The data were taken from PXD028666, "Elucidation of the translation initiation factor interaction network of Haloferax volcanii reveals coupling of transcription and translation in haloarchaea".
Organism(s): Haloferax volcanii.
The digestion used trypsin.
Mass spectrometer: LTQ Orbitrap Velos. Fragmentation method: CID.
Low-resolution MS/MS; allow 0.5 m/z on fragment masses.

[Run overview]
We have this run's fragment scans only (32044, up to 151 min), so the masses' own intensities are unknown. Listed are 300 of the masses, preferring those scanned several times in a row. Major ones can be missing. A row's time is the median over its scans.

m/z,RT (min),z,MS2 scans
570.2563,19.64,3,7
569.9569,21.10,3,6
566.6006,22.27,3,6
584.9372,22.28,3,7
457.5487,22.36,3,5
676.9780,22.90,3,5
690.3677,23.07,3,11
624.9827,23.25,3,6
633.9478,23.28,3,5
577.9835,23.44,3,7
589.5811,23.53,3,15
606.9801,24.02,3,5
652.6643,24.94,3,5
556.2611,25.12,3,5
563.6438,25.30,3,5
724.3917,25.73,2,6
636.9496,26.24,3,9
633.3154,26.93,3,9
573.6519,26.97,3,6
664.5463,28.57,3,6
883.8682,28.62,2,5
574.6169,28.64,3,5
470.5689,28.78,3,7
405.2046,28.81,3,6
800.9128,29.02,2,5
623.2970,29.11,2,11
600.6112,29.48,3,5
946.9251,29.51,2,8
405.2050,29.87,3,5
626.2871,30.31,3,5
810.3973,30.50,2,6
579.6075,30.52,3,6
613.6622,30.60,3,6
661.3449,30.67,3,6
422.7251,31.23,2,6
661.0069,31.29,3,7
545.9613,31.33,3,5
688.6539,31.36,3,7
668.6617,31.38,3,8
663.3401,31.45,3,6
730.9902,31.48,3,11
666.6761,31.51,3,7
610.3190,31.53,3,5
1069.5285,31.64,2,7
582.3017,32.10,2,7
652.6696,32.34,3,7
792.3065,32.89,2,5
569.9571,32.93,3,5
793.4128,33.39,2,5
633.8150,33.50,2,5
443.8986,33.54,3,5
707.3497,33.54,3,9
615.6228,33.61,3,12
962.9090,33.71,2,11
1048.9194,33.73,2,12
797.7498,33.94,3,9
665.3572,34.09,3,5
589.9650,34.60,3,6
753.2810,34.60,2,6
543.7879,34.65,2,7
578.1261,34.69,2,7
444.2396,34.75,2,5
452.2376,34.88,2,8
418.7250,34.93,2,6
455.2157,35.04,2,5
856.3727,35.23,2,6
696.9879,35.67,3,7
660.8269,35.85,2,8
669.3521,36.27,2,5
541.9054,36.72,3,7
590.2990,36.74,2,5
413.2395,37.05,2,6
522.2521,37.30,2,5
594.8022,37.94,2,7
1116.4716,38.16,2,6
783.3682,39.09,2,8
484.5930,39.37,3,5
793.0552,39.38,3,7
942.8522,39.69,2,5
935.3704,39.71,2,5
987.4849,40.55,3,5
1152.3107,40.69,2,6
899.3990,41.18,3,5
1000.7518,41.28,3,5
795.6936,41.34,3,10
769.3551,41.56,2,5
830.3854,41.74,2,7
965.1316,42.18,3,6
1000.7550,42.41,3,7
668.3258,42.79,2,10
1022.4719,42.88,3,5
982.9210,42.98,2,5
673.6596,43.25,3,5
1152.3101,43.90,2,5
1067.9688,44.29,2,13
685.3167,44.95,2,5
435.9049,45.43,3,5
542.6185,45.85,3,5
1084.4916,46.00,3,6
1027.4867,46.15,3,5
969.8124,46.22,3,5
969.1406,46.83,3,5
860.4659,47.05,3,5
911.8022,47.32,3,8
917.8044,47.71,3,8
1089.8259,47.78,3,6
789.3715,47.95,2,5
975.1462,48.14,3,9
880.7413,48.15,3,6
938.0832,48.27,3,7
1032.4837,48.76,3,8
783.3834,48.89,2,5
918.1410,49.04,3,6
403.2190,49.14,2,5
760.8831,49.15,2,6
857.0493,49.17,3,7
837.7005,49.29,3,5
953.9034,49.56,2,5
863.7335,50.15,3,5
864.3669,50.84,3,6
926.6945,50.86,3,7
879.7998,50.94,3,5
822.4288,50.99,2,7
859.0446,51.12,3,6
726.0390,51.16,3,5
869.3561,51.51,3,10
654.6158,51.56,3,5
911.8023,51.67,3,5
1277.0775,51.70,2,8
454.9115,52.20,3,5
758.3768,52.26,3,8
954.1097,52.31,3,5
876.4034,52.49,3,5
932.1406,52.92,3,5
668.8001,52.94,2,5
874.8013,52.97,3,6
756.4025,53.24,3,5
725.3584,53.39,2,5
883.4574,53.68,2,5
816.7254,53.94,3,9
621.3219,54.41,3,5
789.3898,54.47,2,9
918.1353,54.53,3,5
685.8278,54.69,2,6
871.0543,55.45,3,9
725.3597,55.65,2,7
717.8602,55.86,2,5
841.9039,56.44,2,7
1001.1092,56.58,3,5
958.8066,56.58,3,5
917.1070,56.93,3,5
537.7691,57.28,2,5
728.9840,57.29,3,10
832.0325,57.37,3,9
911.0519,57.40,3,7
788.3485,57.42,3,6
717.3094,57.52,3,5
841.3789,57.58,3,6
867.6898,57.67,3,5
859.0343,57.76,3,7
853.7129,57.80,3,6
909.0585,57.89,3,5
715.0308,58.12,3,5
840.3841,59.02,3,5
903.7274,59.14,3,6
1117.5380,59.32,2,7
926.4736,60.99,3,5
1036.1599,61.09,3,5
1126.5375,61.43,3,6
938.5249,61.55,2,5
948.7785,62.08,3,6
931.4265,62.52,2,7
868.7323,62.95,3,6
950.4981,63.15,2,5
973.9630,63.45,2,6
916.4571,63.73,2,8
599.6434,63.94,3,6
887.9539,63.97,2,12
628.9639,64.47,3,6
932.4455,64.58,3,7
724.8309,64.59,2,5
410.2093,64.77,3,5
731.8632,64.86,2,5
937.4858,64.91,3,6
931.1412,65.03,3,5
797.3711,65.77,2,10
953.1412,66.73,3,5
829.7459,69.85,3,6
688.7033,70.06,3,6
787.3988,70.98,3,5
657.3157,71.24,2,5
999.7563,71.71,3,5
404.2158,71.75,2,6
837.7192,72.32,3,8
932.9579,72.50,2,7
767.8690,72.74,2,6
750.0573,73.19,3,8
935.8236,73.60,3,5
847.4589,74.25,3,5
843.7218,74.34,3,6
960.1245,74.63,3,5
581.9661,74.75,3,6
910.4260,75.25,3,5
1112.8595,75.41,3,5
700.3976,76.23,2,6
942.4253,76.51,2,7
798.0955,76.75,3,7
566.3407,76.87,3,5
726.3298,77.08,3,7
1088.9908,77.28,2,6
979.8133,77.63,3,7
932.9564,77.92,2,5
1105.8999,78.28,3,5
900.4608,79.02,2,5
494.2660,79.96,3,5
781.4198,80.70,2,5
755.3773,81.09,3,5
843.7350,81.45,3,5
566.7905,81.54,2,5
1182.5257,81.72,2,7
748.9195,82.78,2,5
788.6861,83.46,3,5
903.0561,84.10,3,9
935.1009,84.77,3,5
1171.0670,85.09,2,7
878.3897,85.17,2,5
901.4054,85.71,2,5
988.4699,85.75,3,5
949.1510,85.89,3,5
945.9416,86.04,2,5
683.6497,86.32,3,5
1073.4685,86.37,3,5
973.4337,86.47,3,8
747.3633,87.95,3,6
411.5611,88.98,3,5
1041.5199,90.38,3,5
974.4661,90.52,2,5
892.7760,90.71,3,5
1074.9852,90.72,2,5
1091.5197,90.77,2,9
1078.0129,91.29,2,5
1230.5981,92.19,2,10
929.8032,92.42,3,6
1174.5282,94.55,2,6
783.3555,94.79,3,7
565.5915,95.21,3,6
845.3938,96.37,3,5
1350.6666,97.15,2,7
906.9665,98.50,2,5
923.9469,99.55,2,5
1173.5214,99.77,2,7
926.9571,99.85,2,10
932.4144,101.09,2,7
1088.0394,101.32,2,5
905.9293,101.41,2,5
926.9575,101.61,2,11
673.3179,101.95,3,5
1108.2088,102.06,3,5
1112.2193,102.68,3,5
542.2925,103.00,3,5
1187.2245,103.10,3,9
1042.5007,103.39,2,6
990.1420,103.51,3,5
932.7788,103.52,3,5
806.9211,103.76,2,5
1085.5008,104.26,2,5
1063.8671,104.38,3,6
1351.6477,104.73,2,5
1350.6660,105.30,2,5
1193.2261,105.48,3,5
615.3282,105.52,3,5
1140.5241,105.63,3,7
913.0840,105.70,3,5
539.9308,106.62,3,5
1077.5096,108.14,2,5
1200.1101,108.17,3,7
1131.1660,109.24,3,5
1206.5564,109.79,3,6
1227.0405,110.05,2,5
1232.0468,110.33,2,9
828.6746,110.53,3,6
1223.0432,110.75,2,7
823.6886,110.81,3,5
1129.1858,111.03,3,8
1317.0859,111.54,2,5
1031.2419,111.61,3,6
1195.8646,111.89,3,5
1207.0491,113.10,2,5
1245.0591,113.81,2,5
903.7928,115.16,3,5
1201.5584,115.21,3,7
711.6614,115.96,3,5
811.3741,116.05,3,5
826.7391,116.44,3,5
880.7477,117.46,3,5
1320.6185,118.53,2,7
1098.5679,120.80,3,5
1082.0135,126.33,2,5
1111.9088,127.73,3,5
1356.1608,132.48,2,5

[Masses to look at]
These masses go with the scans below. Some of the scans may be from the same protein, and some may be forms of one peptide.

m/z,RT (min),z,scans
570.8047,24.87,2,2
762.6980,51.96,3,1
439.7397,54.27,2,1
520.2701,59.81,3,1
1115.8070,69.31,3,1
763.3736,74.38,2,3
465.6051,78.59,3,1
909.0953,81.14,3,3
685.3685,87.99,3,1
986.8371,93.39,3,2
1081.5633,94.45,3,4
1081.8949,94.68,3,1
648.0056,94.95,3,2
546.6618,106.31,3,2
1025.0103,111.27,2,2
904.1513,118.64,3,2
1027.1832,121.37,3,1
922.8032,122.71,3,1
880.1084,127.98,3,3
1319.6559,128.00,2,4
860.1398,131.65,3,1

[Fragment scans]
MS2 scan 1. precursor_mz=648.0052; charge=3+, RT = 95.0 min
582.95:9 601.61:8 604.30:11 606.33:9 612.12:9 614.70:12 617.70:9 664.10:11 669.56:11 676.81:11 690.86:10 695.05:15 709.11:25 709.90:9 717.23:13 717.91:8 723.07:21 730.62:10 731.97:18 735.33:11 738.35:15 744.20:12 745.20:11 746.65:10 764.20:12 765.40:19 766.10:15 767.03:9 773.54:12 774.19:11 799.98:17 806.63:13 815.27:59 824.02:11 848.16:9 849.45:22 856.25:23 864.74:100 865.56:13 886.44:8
Top candidate: TLVVLDAHEEFSANALGR
Certainty: probable
Also possible: none in contention
From: tRNA(Met) cytidine acetyltransferase TmcA (tmcA, D4GW73)
Matched peaks: 864.74 is y_16++, 815.27 is y_15++, 709.11 is y_13++, 849.45 is b_8, 765.40 is y_14++

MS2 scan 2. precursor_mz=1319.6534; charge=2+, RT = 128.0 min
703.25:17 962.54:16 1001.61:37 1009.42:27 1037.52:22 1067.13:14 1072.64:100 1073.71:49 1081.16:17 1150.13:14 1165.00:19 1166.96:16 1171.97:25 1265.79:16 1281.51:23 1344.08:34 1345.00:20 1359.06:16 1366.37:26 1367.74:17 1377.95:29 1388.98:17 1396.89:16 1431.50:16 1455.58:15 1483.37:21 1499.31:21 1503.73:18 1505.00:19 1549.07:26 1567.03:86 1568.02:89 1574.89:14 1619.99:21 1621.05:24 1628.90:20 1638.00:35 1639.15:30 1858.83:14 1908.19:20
Top candidate: ALYDALSEFADVTAVAPATDQSAVGR
Certainty: probable
Also possible: none in contention
From: 5'-nucleotidase SurE (surE1, D4GXG7)
Matched peaks: 1072.64 is y_11, 1568.02 is b_15 M+1, 1567.03 is b_15, 1073.71 is y_11 M+1, 1001.61 is y_10, 1638.00 is b_16, 1344.08 is y_14, 1639.15 is b_16 M+1, 1549.07 is b_15-H2O, 1171.97 is y_12, 1619.99 is b_16-H2O, 1628.90 is y_17, 1345.00 is y_14 M+1, 1396.89 is b_13

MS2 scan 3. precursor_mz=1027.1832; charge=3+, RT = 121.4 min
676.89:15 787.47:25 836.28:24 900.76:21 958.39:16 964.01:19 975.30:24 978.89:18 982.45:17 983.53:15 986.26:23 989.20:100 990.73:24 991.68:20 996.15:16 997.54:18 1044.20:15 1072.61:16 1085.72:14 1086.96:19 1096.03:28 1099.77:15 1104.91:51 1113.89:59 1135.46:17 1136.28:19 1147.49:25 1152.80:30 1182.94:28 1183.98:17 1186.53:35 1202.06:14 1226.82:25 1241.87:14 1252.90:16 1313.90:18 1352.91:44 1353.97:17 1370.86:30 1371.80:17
Top candidate: TATGSYDGTPISVTSTGIGSPSAAIAVEELAR
Certainty: possible
Also possible: none in contention
From: Nucleoside phosphorylase (JK351_09415, A0A8T5CBE3), if the peptide is right
Matched peaks: 1113.89 is y_23++, 1104.91 is y_23-H2O++, 1370.86 is y_14, 1182.94 is b_26++, 1226.82 is y_12, 1147.49 is b_25++, 787.47 is y_7, 900.76 is y_8, 1313.90 is y_13, 1371.80 is y_14 M+1

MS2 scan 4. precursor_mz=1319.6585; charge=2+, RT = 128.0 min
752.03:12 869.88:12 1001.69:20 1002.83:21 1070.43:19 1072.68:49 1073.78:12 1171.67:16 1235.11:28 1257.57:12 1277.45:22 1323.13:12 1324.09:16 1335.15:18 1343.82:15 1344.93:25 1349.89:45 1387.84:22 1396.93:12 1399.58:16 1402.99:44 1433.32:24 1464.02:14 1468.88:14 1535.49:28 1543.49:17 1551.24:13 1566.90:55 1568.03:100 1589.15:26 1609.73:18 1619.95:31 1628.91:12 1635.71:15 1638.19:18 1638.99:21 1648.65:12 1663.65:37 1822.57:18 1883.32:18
The same precursor as scan 2 and at about the same time. Recurring here: scan 2's b_13, b_15, b_16, y_10, y_11, y_12, y_14 and y_17.
Top candidate: ALYDALSEFADVTAVAPATDQSAVGR
Certainty: possible
Also possible: none in contention
From: 5'-nucleotidase SurE (surE1, D4GXG7), if the peptide is right
Matched peaks: 1566.90 is b_15, 1072.68 is y_11, 1619.95 is b_16-H2O, 1638.99 is b_16 M+1, 1001.69 is y_10, 1638.19 is b_16, 1171.67 is y_12, 1343.82 is y_14, 1396.93 is b_13, 1628.91 is y_17, 1073.78 is y_11 M+1

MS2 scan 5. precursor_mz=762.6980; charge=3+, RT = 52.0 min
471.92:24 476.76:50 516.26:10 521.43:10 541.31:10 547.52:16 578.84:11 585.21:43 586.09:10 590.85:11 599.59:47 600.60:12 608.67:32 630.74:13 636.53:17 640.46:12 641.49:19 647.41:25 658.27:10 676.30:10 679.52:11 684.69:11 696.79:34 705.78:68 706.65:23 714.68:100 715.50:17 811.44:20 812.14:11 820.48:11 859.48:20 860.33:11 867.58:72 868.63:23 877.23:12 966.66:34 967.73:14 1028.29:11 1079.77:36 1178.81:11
Top candidate: METGDIPDPDGTDRRAVVEGR
Certainty: probable
Also possible: none in contention
From: 5'-nucleotidase SurE (surE1, D4GXG7)
Matched peaks: 714.68 is y_13++, 476.76 is y_13+++, 585.21 is y_16+++, 608.67 is y_11++, 647.41 is b_6, 471.92 is y_8++, 859.48 is b_8, 877.23 is y_16++, 860.33 is b_8 M+1, 1028.29 is b_19++, 676.30 is y_19+++, 516.26 is b_5-H2O

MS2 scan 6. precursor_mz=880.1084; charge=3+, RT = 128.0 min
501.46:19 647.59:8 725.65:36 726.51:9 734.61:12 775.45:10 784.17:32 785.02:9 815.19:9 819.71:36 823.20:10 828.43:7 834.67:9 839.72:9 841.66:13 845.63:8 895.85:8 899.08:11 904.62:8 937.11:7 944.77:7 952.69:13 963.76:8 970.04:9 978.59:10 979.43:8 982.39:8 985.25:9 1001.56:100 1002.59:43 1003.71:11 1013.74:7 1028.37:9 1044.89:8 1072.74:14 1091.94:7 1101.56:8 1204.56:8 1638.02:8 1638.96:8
The same neutral mass as scan 2, at another charge and at about the same time. Shared peaks include that scan's b_16, y_10 and y_11.
Top candidate: ALYDALSEFADVTAVAPATDQSAVGR
Certainty: possible
Also possible: none in contention
From: 5'-nucleotidase SurE (surE1, D4GXG7), if the peptide is right
Matched peaks: 1001.56 is y_10, 1002.59 is y_10 M+1, 725.65 is b_14-H2O++, 819.71 is b_16++, 784.17 is b_15++, 501.46 is y_10++, 1072.74 is y_11, 734.61 is b_7 or b_14++, 815.19 is y_17++, 904.62 is y_9, 1204.56 is b_24++, 647.59 is b_6, 845.63 is b_8-H2O, 1638.96 is b_16 M+1, 1638.02 is b_16

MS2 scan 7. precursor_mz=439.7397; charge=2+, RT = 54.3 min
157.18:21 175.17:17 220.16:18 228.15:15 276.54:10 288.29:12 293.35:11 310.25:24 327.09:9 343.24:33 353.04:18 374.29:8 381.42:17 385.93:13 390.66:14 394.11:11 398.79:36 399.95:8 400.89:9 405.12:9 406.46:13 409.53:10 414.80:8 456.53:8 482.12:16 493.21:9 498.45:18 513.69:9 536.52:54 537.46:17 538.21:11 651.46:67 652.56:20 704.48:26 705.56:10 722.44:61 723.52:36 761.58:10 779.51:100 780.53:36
Top candidate: VGADTFIR
Certainty: confident
Also possible: none in contention
From: Nucleoside phosphorylase (JK351_09415, A0A8T5CBE3)
Matched peaks: 779.51 is y_7, 651.46 is y_5, 722.44 is y_6, 536.52 is y_4, 780.53 is y_7 M+1, 723.52 is y_6 M+1, 343.24 is b_4, 704.48 is b_7, 157.18 is b_2, 652.56 is y_5 M+1, 537.46 is y_4 M+1, 175.17 is y_1, 228.15 is b_3, 288.29 is y_2, 705.56 is b_7 M+1

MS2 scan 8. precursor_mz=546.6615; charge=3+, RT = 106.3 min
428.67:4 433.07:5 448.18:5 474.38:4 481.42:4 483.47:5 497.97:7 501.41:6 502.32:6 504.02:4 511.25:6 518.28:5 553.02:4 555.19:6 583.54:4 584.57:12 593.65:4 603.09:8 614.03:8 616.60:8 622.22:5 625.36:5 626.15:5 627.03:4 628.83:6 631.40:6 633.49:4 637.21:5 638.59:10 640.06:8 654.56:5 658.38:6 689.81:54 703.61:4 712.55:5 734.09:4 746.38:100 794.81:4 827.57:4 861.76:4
Top candidate: VKELLEDPKLLVLE
Certainty: confident
Also possible: none in contention
From: 2-oxo acid dehydrogenase subunit E2 (JK351_06820, A0A8T5CPC6)
Matched peaks: 746.38 is b_13++, 689.81 is b_12++, 584.57 is y_10++, 712.55 is b_6, 827.57 is b_7

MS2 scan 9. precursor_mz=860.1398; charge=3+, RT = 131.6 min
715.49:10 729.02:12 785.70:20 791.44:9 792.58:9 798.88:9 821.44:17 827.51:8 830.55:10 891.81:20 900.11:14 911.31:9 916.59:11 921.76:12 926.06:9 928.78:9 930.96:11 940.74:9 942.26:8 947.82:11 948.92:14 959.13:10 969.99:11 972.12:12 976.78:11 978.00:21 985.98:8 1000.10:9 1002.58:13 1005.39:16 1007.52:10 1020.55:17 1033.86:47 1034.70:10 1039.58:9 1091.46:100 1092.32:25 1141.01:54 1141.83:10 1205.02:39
Top candidate: VAGAVDGGGLLVLLTPSLDDWPTRR
Certainty: confident
Also possible: none in contention
From: tRNA(Met) cytidine acetyltransferase TmcA (tmcA, D4GW73)
Matched peaks: 1091.46 is y_20++, 1141.01 is y_21++, 1033.86 is y_19++, 1205.02 is y_23++, 785.70 is y_13++, 891.81 is y_15++, 1005.39 is y_18++, 729.02 is y_12++, 976.78 is y_17++, 715.49 is y_5, 830.55 is y_6

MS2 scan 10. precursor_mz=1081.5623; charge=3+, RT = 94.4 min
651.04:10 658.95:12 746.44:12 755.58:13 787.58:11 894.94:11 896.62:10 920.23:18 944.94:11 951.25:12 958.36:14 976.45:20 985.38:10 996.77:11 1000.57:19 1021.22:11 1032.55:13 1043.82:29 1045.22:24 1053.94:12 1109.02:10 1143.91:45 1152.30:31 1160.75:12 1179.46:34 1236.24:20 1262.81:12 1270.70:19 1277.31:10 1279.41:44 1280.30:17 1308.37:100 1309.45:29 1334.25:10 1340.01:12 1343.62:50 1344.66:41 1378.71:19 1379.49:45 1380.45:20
Top candidate: SSAAGLAAGSLAAEGKDVVVTAPGERNAAEVFAR
Certainty: possible
Also possible: none in contention
From: tRNA(Met) cytidine acetyltransferase TmcA (tmcA, D4GW73), if the peptide is right
Matched peaks: 1343.62 is y_27++, 1143.91 is y_22++, 1279.41 is y_25++, 1179.46 is y_23++, 1043.82 is y_20++, 976.45 is y_30+++, 1378.71 is y_28++, 746.44 is y_7-NH3, 658.95 is y_12++

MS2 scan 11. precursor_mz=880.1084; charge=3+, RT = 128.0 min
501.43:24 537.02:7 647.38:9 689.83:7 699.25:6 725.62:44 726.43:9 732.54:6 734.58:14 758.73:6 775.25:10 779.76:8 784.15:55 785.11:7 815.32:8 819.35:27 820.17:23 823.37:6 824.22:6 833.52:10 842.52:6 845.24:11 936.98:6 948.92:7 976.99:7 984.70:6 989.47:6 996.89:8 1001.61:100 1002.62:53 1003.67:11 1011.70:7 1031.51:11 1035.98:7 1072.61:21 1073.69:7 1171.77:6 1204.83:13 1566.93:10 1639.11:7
The same neutral mass as scan 2, at another charge and at about the same time. The peaks in common include that scan's b_15, y_10, y_11 and y_12.
Top candidate: ALYDALSEFADVTAVAPATDQSAVGR
Certainty: probable
Also possible: none in contention
From: 5'-nucleotidase SurE (surE1, D4GXG7)
Matched peaks: 1001.61 is y_10, 784.15 is b_15++, 1002.62 is y_10 M+1, 725.62 is b_14-H2O++, 819.35 is b_16++, 501.43 is y_10++, 1072.61 is y_11, 734.58 is b_14++ or b_7, 775.25 is b_15-H2O++, 833.52 is y_8, 1566.93 is b_15, 647.38 is b_6, 779.76 is y_16++, 996.89 is y_20++, 689.83 is b_13-H2O++, 537.02 is y_11++, 1011.70 is b_20++, 1073.69 is y_11 M+1, 732.54 is y_7, 1171.77 is y_12

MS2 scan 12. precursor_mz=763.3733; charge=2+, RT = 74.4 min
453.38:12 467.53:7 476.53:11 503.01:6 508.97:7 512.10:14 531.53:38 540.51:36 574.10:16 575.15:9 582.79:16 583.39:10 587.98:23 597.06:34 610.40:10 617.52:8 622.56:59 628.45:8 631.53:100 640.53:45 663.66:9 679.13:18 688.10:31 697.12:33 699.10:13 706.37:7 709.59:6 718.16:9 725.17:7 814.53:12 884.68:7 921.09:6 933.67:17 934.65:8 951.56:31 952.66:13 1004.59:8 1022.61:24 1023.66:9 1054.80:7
Top candidate: EAGVDRWHAGLSLD
Certainty: confident
Also possible: none in contention
From: Nucleoside phosphorylase (JK351_09415, A0A8T5CBE3)
Matched peaks: 640.53 is b_12++, 540.51 is b_10++, 597.06 is b_11++, 697.12 is b_13++, 951.56 is b_8, 1022.61 is b_9, 933.67 is b_8-H2O, 512.10 is b_9++, 952.66 is b_8 M+1, 699.10 is y_13++, 814.53 is b_7, 476.53 is b_8++, 610.40 is b_6-H2O, 663.66 is y_12++, 1023.66 is b_9 M+1, 1004.59 is b_9-H2O, 628.45 is b_6, 1054.80 is y_9

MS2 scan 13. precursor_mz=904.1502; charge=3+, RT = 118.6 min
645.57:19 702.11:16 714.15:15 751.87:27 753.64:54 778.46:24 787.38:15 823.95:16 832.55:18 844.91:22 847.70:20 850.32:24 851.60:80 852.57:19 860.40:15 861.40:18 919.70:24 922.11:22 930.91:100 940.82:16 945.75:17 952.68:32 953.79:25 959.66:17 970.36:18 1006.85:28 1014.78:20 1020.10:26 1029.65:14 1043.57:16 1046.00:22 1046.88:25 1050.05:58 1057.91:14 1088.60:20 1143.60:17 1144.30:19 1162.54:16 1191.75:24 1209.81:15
Top candidate: ALLLDARPPVDQLVADATPETVSYR
Certainty: confident
Also possible: none in contention
From: tRNA(Met) cytidine acetyltransferase TmcA (tmcA, D4GW73)
Matched peaks: 930.91 is b_18++, 851.60 is y_7, 753.64 is b_7, 952.68 is y_8, 751.87 is b_14++, 1046.88 is b_10, 1191.75 is y_11-H2O, 844.91 is b_16++, 852.57 is y_7 M+1, 645.57 is b_12++, 702.11 is b_13++, 1043.57 is b_20++, 787.38 is b_15++, 1209.81 is y_11, 1057.91 is y_19++

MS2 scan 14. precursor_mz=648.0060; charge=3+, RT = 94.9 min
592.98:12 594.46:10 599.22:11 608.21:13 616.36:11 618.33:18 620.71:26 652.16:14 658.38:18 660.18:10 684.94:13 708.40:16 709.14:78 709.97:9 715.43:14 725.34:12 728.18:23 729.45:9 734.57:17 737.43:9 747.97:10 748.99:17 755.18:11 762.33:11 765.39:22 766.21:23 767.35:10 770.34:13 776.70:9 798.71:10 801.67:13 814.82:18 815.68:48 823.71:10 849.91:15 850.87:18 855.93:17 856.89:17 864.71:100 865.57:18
Same precursor as scan 1 and at about the same time. Shared peaks include scan 1's y_13++, y_14++ and y_16++.
Top candidate: TLVVLDAHEEFSANALGR
Certainty: probable
Also possible: none in contention
From: tRNA(Met) cytidine acetyltransferase TmcA (tmcA, D4GW73)
Matched peaks: 864.71 is y_16++, 709.14 is y_13++, 765.39 is y_14++

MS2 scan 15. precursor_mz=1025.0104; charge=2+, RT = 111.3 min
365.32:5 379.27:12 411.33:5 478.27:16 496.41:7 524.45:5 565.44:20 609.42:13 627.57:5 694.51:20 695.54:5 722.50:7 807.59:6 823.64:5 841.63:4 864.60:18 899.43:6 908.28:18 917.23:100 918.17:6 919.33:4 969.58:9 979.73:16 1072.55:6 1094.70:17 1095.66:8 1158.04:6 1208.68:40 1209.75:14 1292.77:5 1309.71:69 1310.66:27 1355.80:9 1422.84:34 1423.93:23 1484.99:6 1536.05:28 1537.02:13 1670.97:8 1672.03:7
Top candidate: SEPSILLTNDDGIESVGFR
Certainty: confident
Also possible: none in contention
From: 5'-nucleotidase SurE (surE1, D4GXG7)
Matched peaks: 917.23 is y_17++, 1309.71 is y_12, 1208.68 is y_11, 1422.84 is y_13, 1536.05 is y_14, 1310.66 is y_12 M+1, 1423.93 is y_13 M+1, 565.44 is y_5, 694.51 is y_6, 908.28 is y_17-H2O++, 864.60 is y_8, 1094.70 is y_10, 979.73 is y_9, 478.27 is y_4, 1209.75 is y_11 M+1, 609.42 is b_6-H2O, 1537.02 is y_14 M+1, 379.27 is y_3, 1355.80 is b_13, 1670.97 is b_16, 1095.66 is y_10 M+1, 722.50 is b_7-H2O, 1672.03 is b_16 M+1, 496.41 is b_5-H2O, 807.59 is y_7, 1484.99 is b_14, 1292.77 is y_12-NH3, 695.54 is y_6 M+1, 627.57 is b_6, 823.64 is b_8-H2O, 841.63 is b_8

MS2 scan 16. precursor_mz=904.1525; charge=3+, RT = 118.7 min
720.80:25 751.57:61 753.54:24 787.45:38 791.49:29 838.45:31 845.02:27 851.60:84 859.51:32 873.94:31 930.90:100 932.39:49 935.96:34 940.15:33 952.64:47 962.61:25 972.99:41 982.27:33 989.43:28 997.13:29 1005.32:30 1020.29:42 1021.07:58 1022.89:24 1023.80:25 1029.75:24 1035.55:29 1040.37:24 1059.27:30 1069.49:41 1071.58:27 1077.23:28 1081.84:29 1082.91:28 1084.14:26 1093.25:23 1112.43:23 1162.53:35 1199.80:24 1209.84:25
The same precursor as scan 13 and at about the same time. The peaks in common include scan 13's b_7, b_14++, b_15++, y_7 and y_8.
Top candidate: ALLLDARPPVDQLVADATPETVSYR
Certainty: probable
Also possible: none in contention
From: tRNA(Met) cytidine acetyltransferase TmcA (tmcA, D4GW73)
Matched peaks: 930.90 is y_17++ or b_18++, 851.60 is y_7, 751.57 is b_14++, 952.64 is y_8, 787.45 is b_15++, 753.54 is b_7, 1093.25 is y_20++

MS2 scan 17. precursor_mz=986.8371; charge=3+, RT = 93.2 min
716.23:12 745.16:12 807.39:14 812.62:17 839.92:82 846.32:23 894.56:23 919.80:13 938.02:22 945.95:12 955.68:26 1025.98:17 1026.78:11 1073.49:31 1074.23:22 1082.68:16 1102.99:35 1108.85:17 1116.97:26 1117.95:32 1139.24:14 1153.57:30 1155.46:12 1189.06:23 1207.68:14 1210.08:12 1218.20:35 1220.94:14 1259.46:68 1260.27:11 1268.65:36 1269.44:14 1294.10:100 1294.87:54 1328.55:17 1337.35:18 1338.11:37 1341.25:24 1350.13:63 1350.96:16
Top candidate: VSVSPLTAPHTTHRHEALDALAETYLE
Certainty: probable
Also possible: none in contention
From: 5'-nucleotidase SurE (surE1, D4GXG7)
Matched peaks: 1294.10 is y_23++, 1350.13 is b_25++, 1102.99 is y_19++, 1117.95 is b_21++, 1189.06 is y_21++, 938.02 is b_26+++, 1337.35 is y_24++ or y_12, 1328.55 is b_13

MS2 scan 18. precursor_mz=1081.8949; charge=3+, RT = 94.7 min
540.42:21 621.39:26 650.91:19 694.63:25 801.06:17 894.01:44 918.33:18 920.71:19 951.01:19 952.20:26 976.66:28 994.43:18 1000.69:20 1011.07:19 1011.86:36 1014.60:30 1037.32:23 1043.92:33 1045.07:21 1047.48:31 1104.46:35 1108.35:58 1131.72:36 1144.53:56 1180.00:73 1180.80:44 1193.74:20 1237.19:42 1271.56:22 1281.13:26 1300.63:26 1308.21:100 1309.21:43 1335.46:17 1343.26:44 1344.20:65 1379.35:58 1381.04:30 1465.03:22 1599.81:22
Top candidate: SSAAGLAAGSLAAEGKDVVVTAPGERN(deam)AAEVFAR
Certainty: likely
Also possible: none in contention
From: tRNA(Met) cytidine acetyltransferase TmcA (tmcA, D4GW73), if the peptide is right
Matched peaks: 1308.21 is y_26++, 1180.00 is y_23++, 1379.35 is y_28++, 1108.35 is y_21++, 1144.53 is y_22++, 894.01 is y_17++, 1043.92 is y_20++, 976.66 is y_30+++, 621.39 is y_5, 1300.63 is y_12-NH3, 540.42 is b_7-H2O, 918.33 is b_30+++

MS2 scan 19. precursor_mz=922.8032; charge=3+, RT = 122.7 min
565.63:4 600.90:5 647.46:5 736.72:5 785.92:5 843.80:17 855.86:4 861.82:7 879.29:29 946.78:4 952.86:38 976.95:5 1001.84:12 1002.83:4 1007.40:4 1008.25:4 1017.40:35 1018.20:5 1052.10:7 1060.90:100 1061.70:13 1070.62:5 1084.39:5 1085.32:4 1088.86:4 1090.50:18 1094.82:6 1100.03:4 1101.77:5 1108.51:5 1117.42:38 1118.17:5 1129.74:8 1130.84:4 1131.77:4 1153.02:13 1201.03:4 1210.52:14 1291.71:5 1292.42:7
Against scan 11, the neutral mass is about 128.08 Da heavier. The peaks in common include that scan's b_6. Moved by the same mass, divided by the ion's charge: that scan's y_10 to 1129.74 (y_11 here), y_11++ to 600.90 (y_12++ here), y_16++ to 843.80 (y_17++ here), y_20++ to 1060.90 (y_21++ here).
Top candidate: ALYDALSEFADVTAVAPATDQSAVGRK
Certainty: confident
Also possible: none in contention
From: 5'-nucleotidase SurE (surE1, D4GXG7)
Matched peaks: 1060.90 is y_21++, 952.86 is y_19++, 1117.42 is y_22++, 1017.40 is y_20++, 879.29 is y_18++, 843.80 is y_17++, 1210.52 is y_24++, 1153.02 is y_23++, 1129.74 is y_11, 1291.71 is y_25++, 600.90 is y_12++, 647.46 is b_6, 785.92 is y_16++, 1130.84 is y_11 M+1

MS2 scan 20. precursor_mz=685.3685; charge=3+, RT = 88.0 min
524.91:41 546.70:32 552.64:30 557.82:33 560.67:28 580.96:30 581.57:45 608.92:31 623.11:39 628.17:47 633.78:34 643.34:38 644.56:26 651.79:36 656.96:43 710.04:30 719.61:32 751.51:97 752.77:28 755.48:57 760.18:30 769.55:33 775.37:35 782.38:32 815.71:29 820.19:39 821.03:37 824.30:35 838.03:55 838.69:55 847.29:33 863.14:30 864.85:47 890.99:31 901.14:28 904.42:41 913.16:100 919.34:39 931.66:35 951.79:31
Top candidate: TEGESRAAETASLAVHLLAK
Certainty: probable
Also possible: none in contention
From: Nucleoside phosphorylase (JK351_09415, A0A8T5CBE3)
Matched peaks: 751.51 is y_7, 864.85 is y_8, 581.57 is y_5, 919.34 is b_18++, 931.66 is b_9, 951.79 is y_9, 552.64 is b_11++

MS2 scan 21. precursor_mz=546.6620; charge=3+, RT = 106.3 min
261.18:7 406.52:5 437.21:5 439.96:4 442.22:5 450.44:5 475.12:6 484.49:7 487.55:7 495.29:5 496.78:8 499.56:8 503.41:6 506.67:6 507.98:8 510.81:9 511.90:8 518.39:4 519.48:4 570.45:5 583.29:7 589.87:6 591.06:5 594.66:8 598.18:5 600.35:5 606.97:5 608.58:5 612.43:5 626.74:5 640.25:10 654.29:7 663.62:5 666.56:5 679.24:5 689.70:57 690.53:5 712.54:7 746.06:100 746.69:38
The same precursor as scan 8 and at about the same time. Shared peaks include that scan's b_6, b_12++ and b_13++.
Top candidate: VKELLEDPKLLVLE
Certainty: probable
Also possible: none in contention
From: 2-oxo acid dehydrogenase subunit E2 (JK351_06820, A0A8T5CPC6)
Matched peaks: 746.06 is b_13++, 689.70 is b_12++, 640.25 is b_11++, 712.54 is b_6, 261.18 is y_2

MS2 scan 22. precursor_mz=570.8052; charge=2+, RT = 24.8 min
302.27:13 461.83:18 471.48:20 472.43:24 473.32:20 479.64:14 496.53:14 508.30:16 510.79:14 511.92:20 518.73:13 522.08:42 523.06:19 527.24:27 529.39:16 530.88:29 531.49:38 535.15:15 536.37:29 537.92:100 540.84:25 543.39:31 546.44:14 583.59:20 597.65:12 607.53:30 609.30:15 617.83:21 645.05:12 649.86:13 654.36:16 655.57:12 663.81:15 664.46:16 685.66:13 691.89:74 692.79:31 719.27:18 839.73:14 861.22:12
Top candidate: EATNAASHLVK
Certainty: unlikely
Also possible: none in contention
From: 5'-nucleotidase SurE (surE1, D4GXG7), if the peptide is right
Matched peaks: 654.36 is y_6, 302.27 is b_3

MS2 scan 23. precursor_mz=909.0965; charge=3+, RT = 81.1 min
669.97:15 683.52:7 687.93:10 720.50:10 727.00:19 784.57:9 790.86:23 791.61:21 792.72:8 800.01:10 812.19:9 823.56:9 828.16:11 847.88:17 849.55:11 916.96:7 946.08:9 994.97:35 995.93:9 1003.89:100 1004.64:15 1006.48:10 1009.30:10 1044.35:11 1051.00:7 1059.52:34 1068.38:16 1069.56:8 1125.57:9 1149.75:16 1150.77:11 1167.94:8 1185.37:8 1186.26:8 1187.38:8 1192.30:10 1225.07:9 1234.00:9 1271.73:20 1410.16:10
Top candidate: ALGDAYEPLVDEYGTDAAREERER
Certainty: probable
Also possible: none in contention
From: tRNA(Met) cytidine acetyltransferase TmcA (tmcA, D4GW73)
Matched peaks: 1003.89 is y_17++, 727.00 is y_12++, 847.88 is y_22+++, 1149.75 is y_19++, 1068.38 is y_18++, 720.50 is b_7, 1185.37 is y_20++

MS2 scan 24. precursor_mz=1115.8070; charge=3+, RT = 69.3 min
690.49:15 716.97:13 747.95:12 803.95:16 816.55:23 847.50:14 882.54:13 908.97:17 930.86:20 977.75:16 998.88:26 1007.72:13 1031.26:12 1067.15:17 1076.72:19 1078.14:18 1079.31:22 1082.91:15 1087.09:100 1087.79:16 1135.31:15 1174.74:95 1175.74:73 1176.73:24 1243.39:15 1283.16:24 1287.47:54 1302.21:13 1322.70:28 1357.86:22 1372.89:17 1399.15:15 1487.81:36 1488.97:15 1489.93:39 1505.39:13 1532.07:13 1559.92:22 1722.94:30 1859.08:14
Top candidate: (pyro)-QQVNYEHGGYYHVYHPTDPNEVADDMQR
Certainty: unlikely
Also possible: none in contention
From: Transcriptional regulator (FQA18_03710, A0A558GDW2), if the peptide is right
Matched peaks: 1174.74 is y_10, 1487.81 is y_13, 1322.70 is b_11, 803.95 is y_14-H2O++, 1488.97 is y_13 M+1, 1399.15 is b_24++, 1135.31 is b_19++, 1859.08 is b_15, 882.54 is b_7

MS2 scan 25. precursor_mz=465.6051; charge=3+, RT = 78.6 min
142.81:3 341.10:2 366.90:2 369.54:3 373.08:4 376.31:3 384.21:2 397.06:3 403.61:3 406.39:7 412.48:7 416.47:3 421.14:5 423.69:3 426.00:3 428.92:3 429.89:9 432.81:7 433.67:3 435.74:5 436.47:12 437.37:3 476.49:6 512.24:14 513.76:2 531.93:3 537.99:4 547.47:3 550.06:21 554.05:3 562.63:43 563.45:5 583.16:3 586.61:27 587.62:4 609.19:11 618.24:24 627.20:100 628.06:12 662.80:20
Top candidate: AAETASLAVHLLAK
Certainty: confident
Also possible: none in contention
From: Nucleoside phosphorylase (JK351_09415, A0A8T5CBE3)
Matched peaks: 627.20 is y_12++, 562.63 is y_11++, 618.24 is y_12-H2O++ or y_12-NH3++, 662.80 is y_13++, 512.24 is y_10++, 432.81 is y_8++, 373.08 is b_4, 376.31 is y_7++

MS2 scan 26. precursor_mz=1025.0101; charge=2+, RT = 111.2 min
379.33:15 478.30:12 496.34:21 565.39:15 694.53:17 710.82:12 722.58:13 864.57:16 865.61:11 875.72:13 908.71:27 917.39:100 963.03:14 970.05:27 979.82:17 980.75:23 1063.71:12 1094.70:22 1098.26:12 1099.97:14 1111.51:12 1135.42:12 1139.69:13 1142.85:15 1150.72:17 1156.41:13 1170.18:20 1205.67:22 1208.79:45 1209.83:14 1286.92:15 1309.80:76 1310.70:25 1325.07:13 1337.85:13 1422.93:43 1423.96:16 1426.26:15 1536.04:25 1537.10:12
The same precursor as scan 15 and at about the same time. The peaks in common include that scan's y_8, y_9, y_10, y_11, y_12, y_13, y_14 and y_17++.
Top candidate: SEPSILLTNDDGIESVGFR
Certainty: confident
Also possible: none in contention
From: 5'-nucleotidase SurE (surE1, D4GXG7)
Matched peaks: 917.39 is y_17++, 1309.80 is y_12, 1208.79 is y_11, 1422.93 is y_13, 1310.70 is y_12 M+1, 1536.04 is y_14, 1094.70 is y_10, 496.34 is b_5-H2O, 694.53 is y_6, 979.82 is y_9, 1423.96 is y_13 M+1, 864.57 is y_8, 379.33 is y_3, 565.39 is y_5, 1209.83 is y_11 M+1, 1337.85 is b_13-H2O, 722.58 is b_7-H2O, 1537.10 is y_14 M+1, 478.30 is y_4

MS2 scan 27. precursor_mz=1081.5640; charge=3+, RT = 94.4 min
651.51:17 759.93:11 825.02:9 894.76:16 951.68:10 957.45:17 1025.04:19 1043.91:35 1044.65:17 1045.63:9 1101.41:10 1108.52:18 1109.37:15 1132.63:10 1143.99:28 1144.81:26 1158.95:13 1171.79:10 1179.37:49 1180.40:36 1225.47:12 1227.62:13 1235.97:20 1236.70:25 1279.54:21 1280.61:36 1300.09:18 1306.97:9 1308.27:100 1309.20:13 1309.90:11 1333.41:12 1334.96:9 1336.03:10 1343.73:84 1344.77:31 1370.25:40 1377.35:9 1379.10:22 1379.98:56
Top candidate: SSAAGLAAGSLAAEGKDVVVTAPGERNAAEVFAR
Certainty: possible
Also possible: none in contention
From: tRNA(Met) cytidine acetyltransferase TmcA (tmcA, D4GW73), if the peptide is right
Matched peaks: 1179.37 is y_23++, 1043.91 is y_20++, 1143.99 is y_22++, 1379.10 is y_28++, 1279.54 is y_25++, 1235.97 is y_24++, 1108.52 is y_21++, 957.45 is b_12

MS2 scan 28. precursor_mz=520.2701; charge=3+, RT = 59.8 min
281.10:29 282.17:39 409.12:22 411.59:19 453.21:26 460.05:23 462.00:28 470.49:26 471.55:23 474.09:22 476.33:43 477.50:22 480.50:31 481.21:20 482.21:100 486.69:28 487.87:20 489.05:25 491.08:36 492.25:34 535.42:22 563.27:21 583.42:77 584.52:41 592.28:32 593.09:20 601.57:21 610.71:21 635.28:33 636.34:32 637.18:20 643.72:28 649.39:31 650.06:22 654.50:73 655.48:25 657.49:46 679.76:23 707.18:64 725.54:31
Top candidate: DFREATNAASHLVK
Certainty: probable
Also possible: none in contention
From: 5'-nucleotidase SurE (surE1, D4GXG7)
Matched peaks: 482.21 is y_13+++, 583.42 is y_5, 654.50 is y_6, 707.18 is b_13++, 657.49 is b_12++, 725.54 is y_7, 453.21 is b_8++, 489.05 is b_9++, 655.48 is y_6 M+1

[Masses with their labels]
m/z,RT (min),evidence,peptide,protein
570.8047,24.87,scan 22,EATNAASHLVK (only a guess),"surE1, if the peptide is right"
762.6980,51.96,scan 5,METGDIPDPDGTDRRAVVEGR,surE1
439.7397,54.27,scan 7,VGADTFIR,Nucleoside phosphorylase (A0A8T5CBE3)
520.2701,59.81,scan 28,DFREATNAASHLVK,surE1
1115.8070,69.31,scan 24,(pyro)-QQVNYEHGGYYHVYHPTDPNEVADDMQR (only a guess),"Transcriptional regulator (A0A558GDW2), if the peptide is right"
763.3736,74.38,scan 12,EAGVDRWHAGLSLD,Nucleoside phosphorylase (A0A8T5CBE3)
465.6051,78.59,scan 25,AAETASLAVHLLAK,Nucleoside phosphorylase (A0A8T5CBE3)
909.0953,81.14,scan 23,ALGDAYEPLVDEYGTDAAREERER,tmcA
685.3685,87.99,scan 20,TEGESRAAETASLAVHLLAK,Nucleoside phosphorylase (A0A8T5CBE3)
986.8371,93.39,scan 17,VSVSPLTAPHTTHRHEALDALAETYLE,surE1
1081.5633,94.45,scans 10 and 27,SSAAGLAAGSLAAEGKDVVVTAPGERNAAEVFAR (uncertain),"tmcA, if the peptide is right"
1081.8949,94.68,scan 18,SSAAGLAAGSLAAEGKDVVVTAPGERN(deam)AAEVFAR (uncertain),"tmcA, if the peptide is right"
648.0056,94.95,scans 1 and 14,TLVVLDAHEEFSANALGR,tmcA
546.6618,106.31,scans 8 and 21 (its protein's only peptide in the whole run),VKELLEDPKLLVLE,2-oxo acid dehydrogenase subunit E2 (A0A8T5CPC6) (rests on one peptide)
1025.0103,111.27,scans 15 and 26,SEPSILLTNDDGIESVGFR,surE1
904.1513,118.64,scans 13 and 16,ALLLDARPPVDQLVADATPETVSYR,tmcA
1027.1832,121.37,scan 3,TATGSYDGTPISVTSTGIGSPSAAIAVEELAR (uncertain),"Nucleoside phosphorylase (A0A8T5CBE3), if the peptide is right"
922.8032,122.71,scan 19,ALYDALSEFADVTAVAPATDQSAVGRK,surE1
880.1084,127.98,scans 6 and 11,ALYDALSEFADVTAVAPATDQSAVGR,surE1
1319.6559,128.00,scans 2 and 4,ALYDALSEFADVTAVAPATDQSAVGR,surE1
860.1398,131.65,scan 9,VAGAVDGGGLLVLLTPSLDDWPTRR,tmcA

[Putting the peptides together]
- Scans 1, 9, 13, 14, 16 and 23: 4 peptides of tRNA(Met) cytidine acetyltransferase TmcA (tmcA, D4GW73). These scans cover residues 85-127, 397-421 and 729-752 of its 754 residues. Scans 10, 18 and 27 may belong here too.
- Scans 2, 5, 11, 15, 17, 19, 26 and 28: 6 peptides of 5'-nucleotidase SurE (surE1, D4GXG7). These scans cover residues 2-47, 143-156 and 216-263 of its 263 residues. Scans 4, 6 and 22 may belong here too.
- Scans 7, 12, 20 and 25: 4 peptides of Nucleoside phosphorylase (JK351_09415, A0A8T5CBE3). These scans cover residues 88-95, 233-252 and 259-272 of its 272 residues. Scan 3 may belong here too.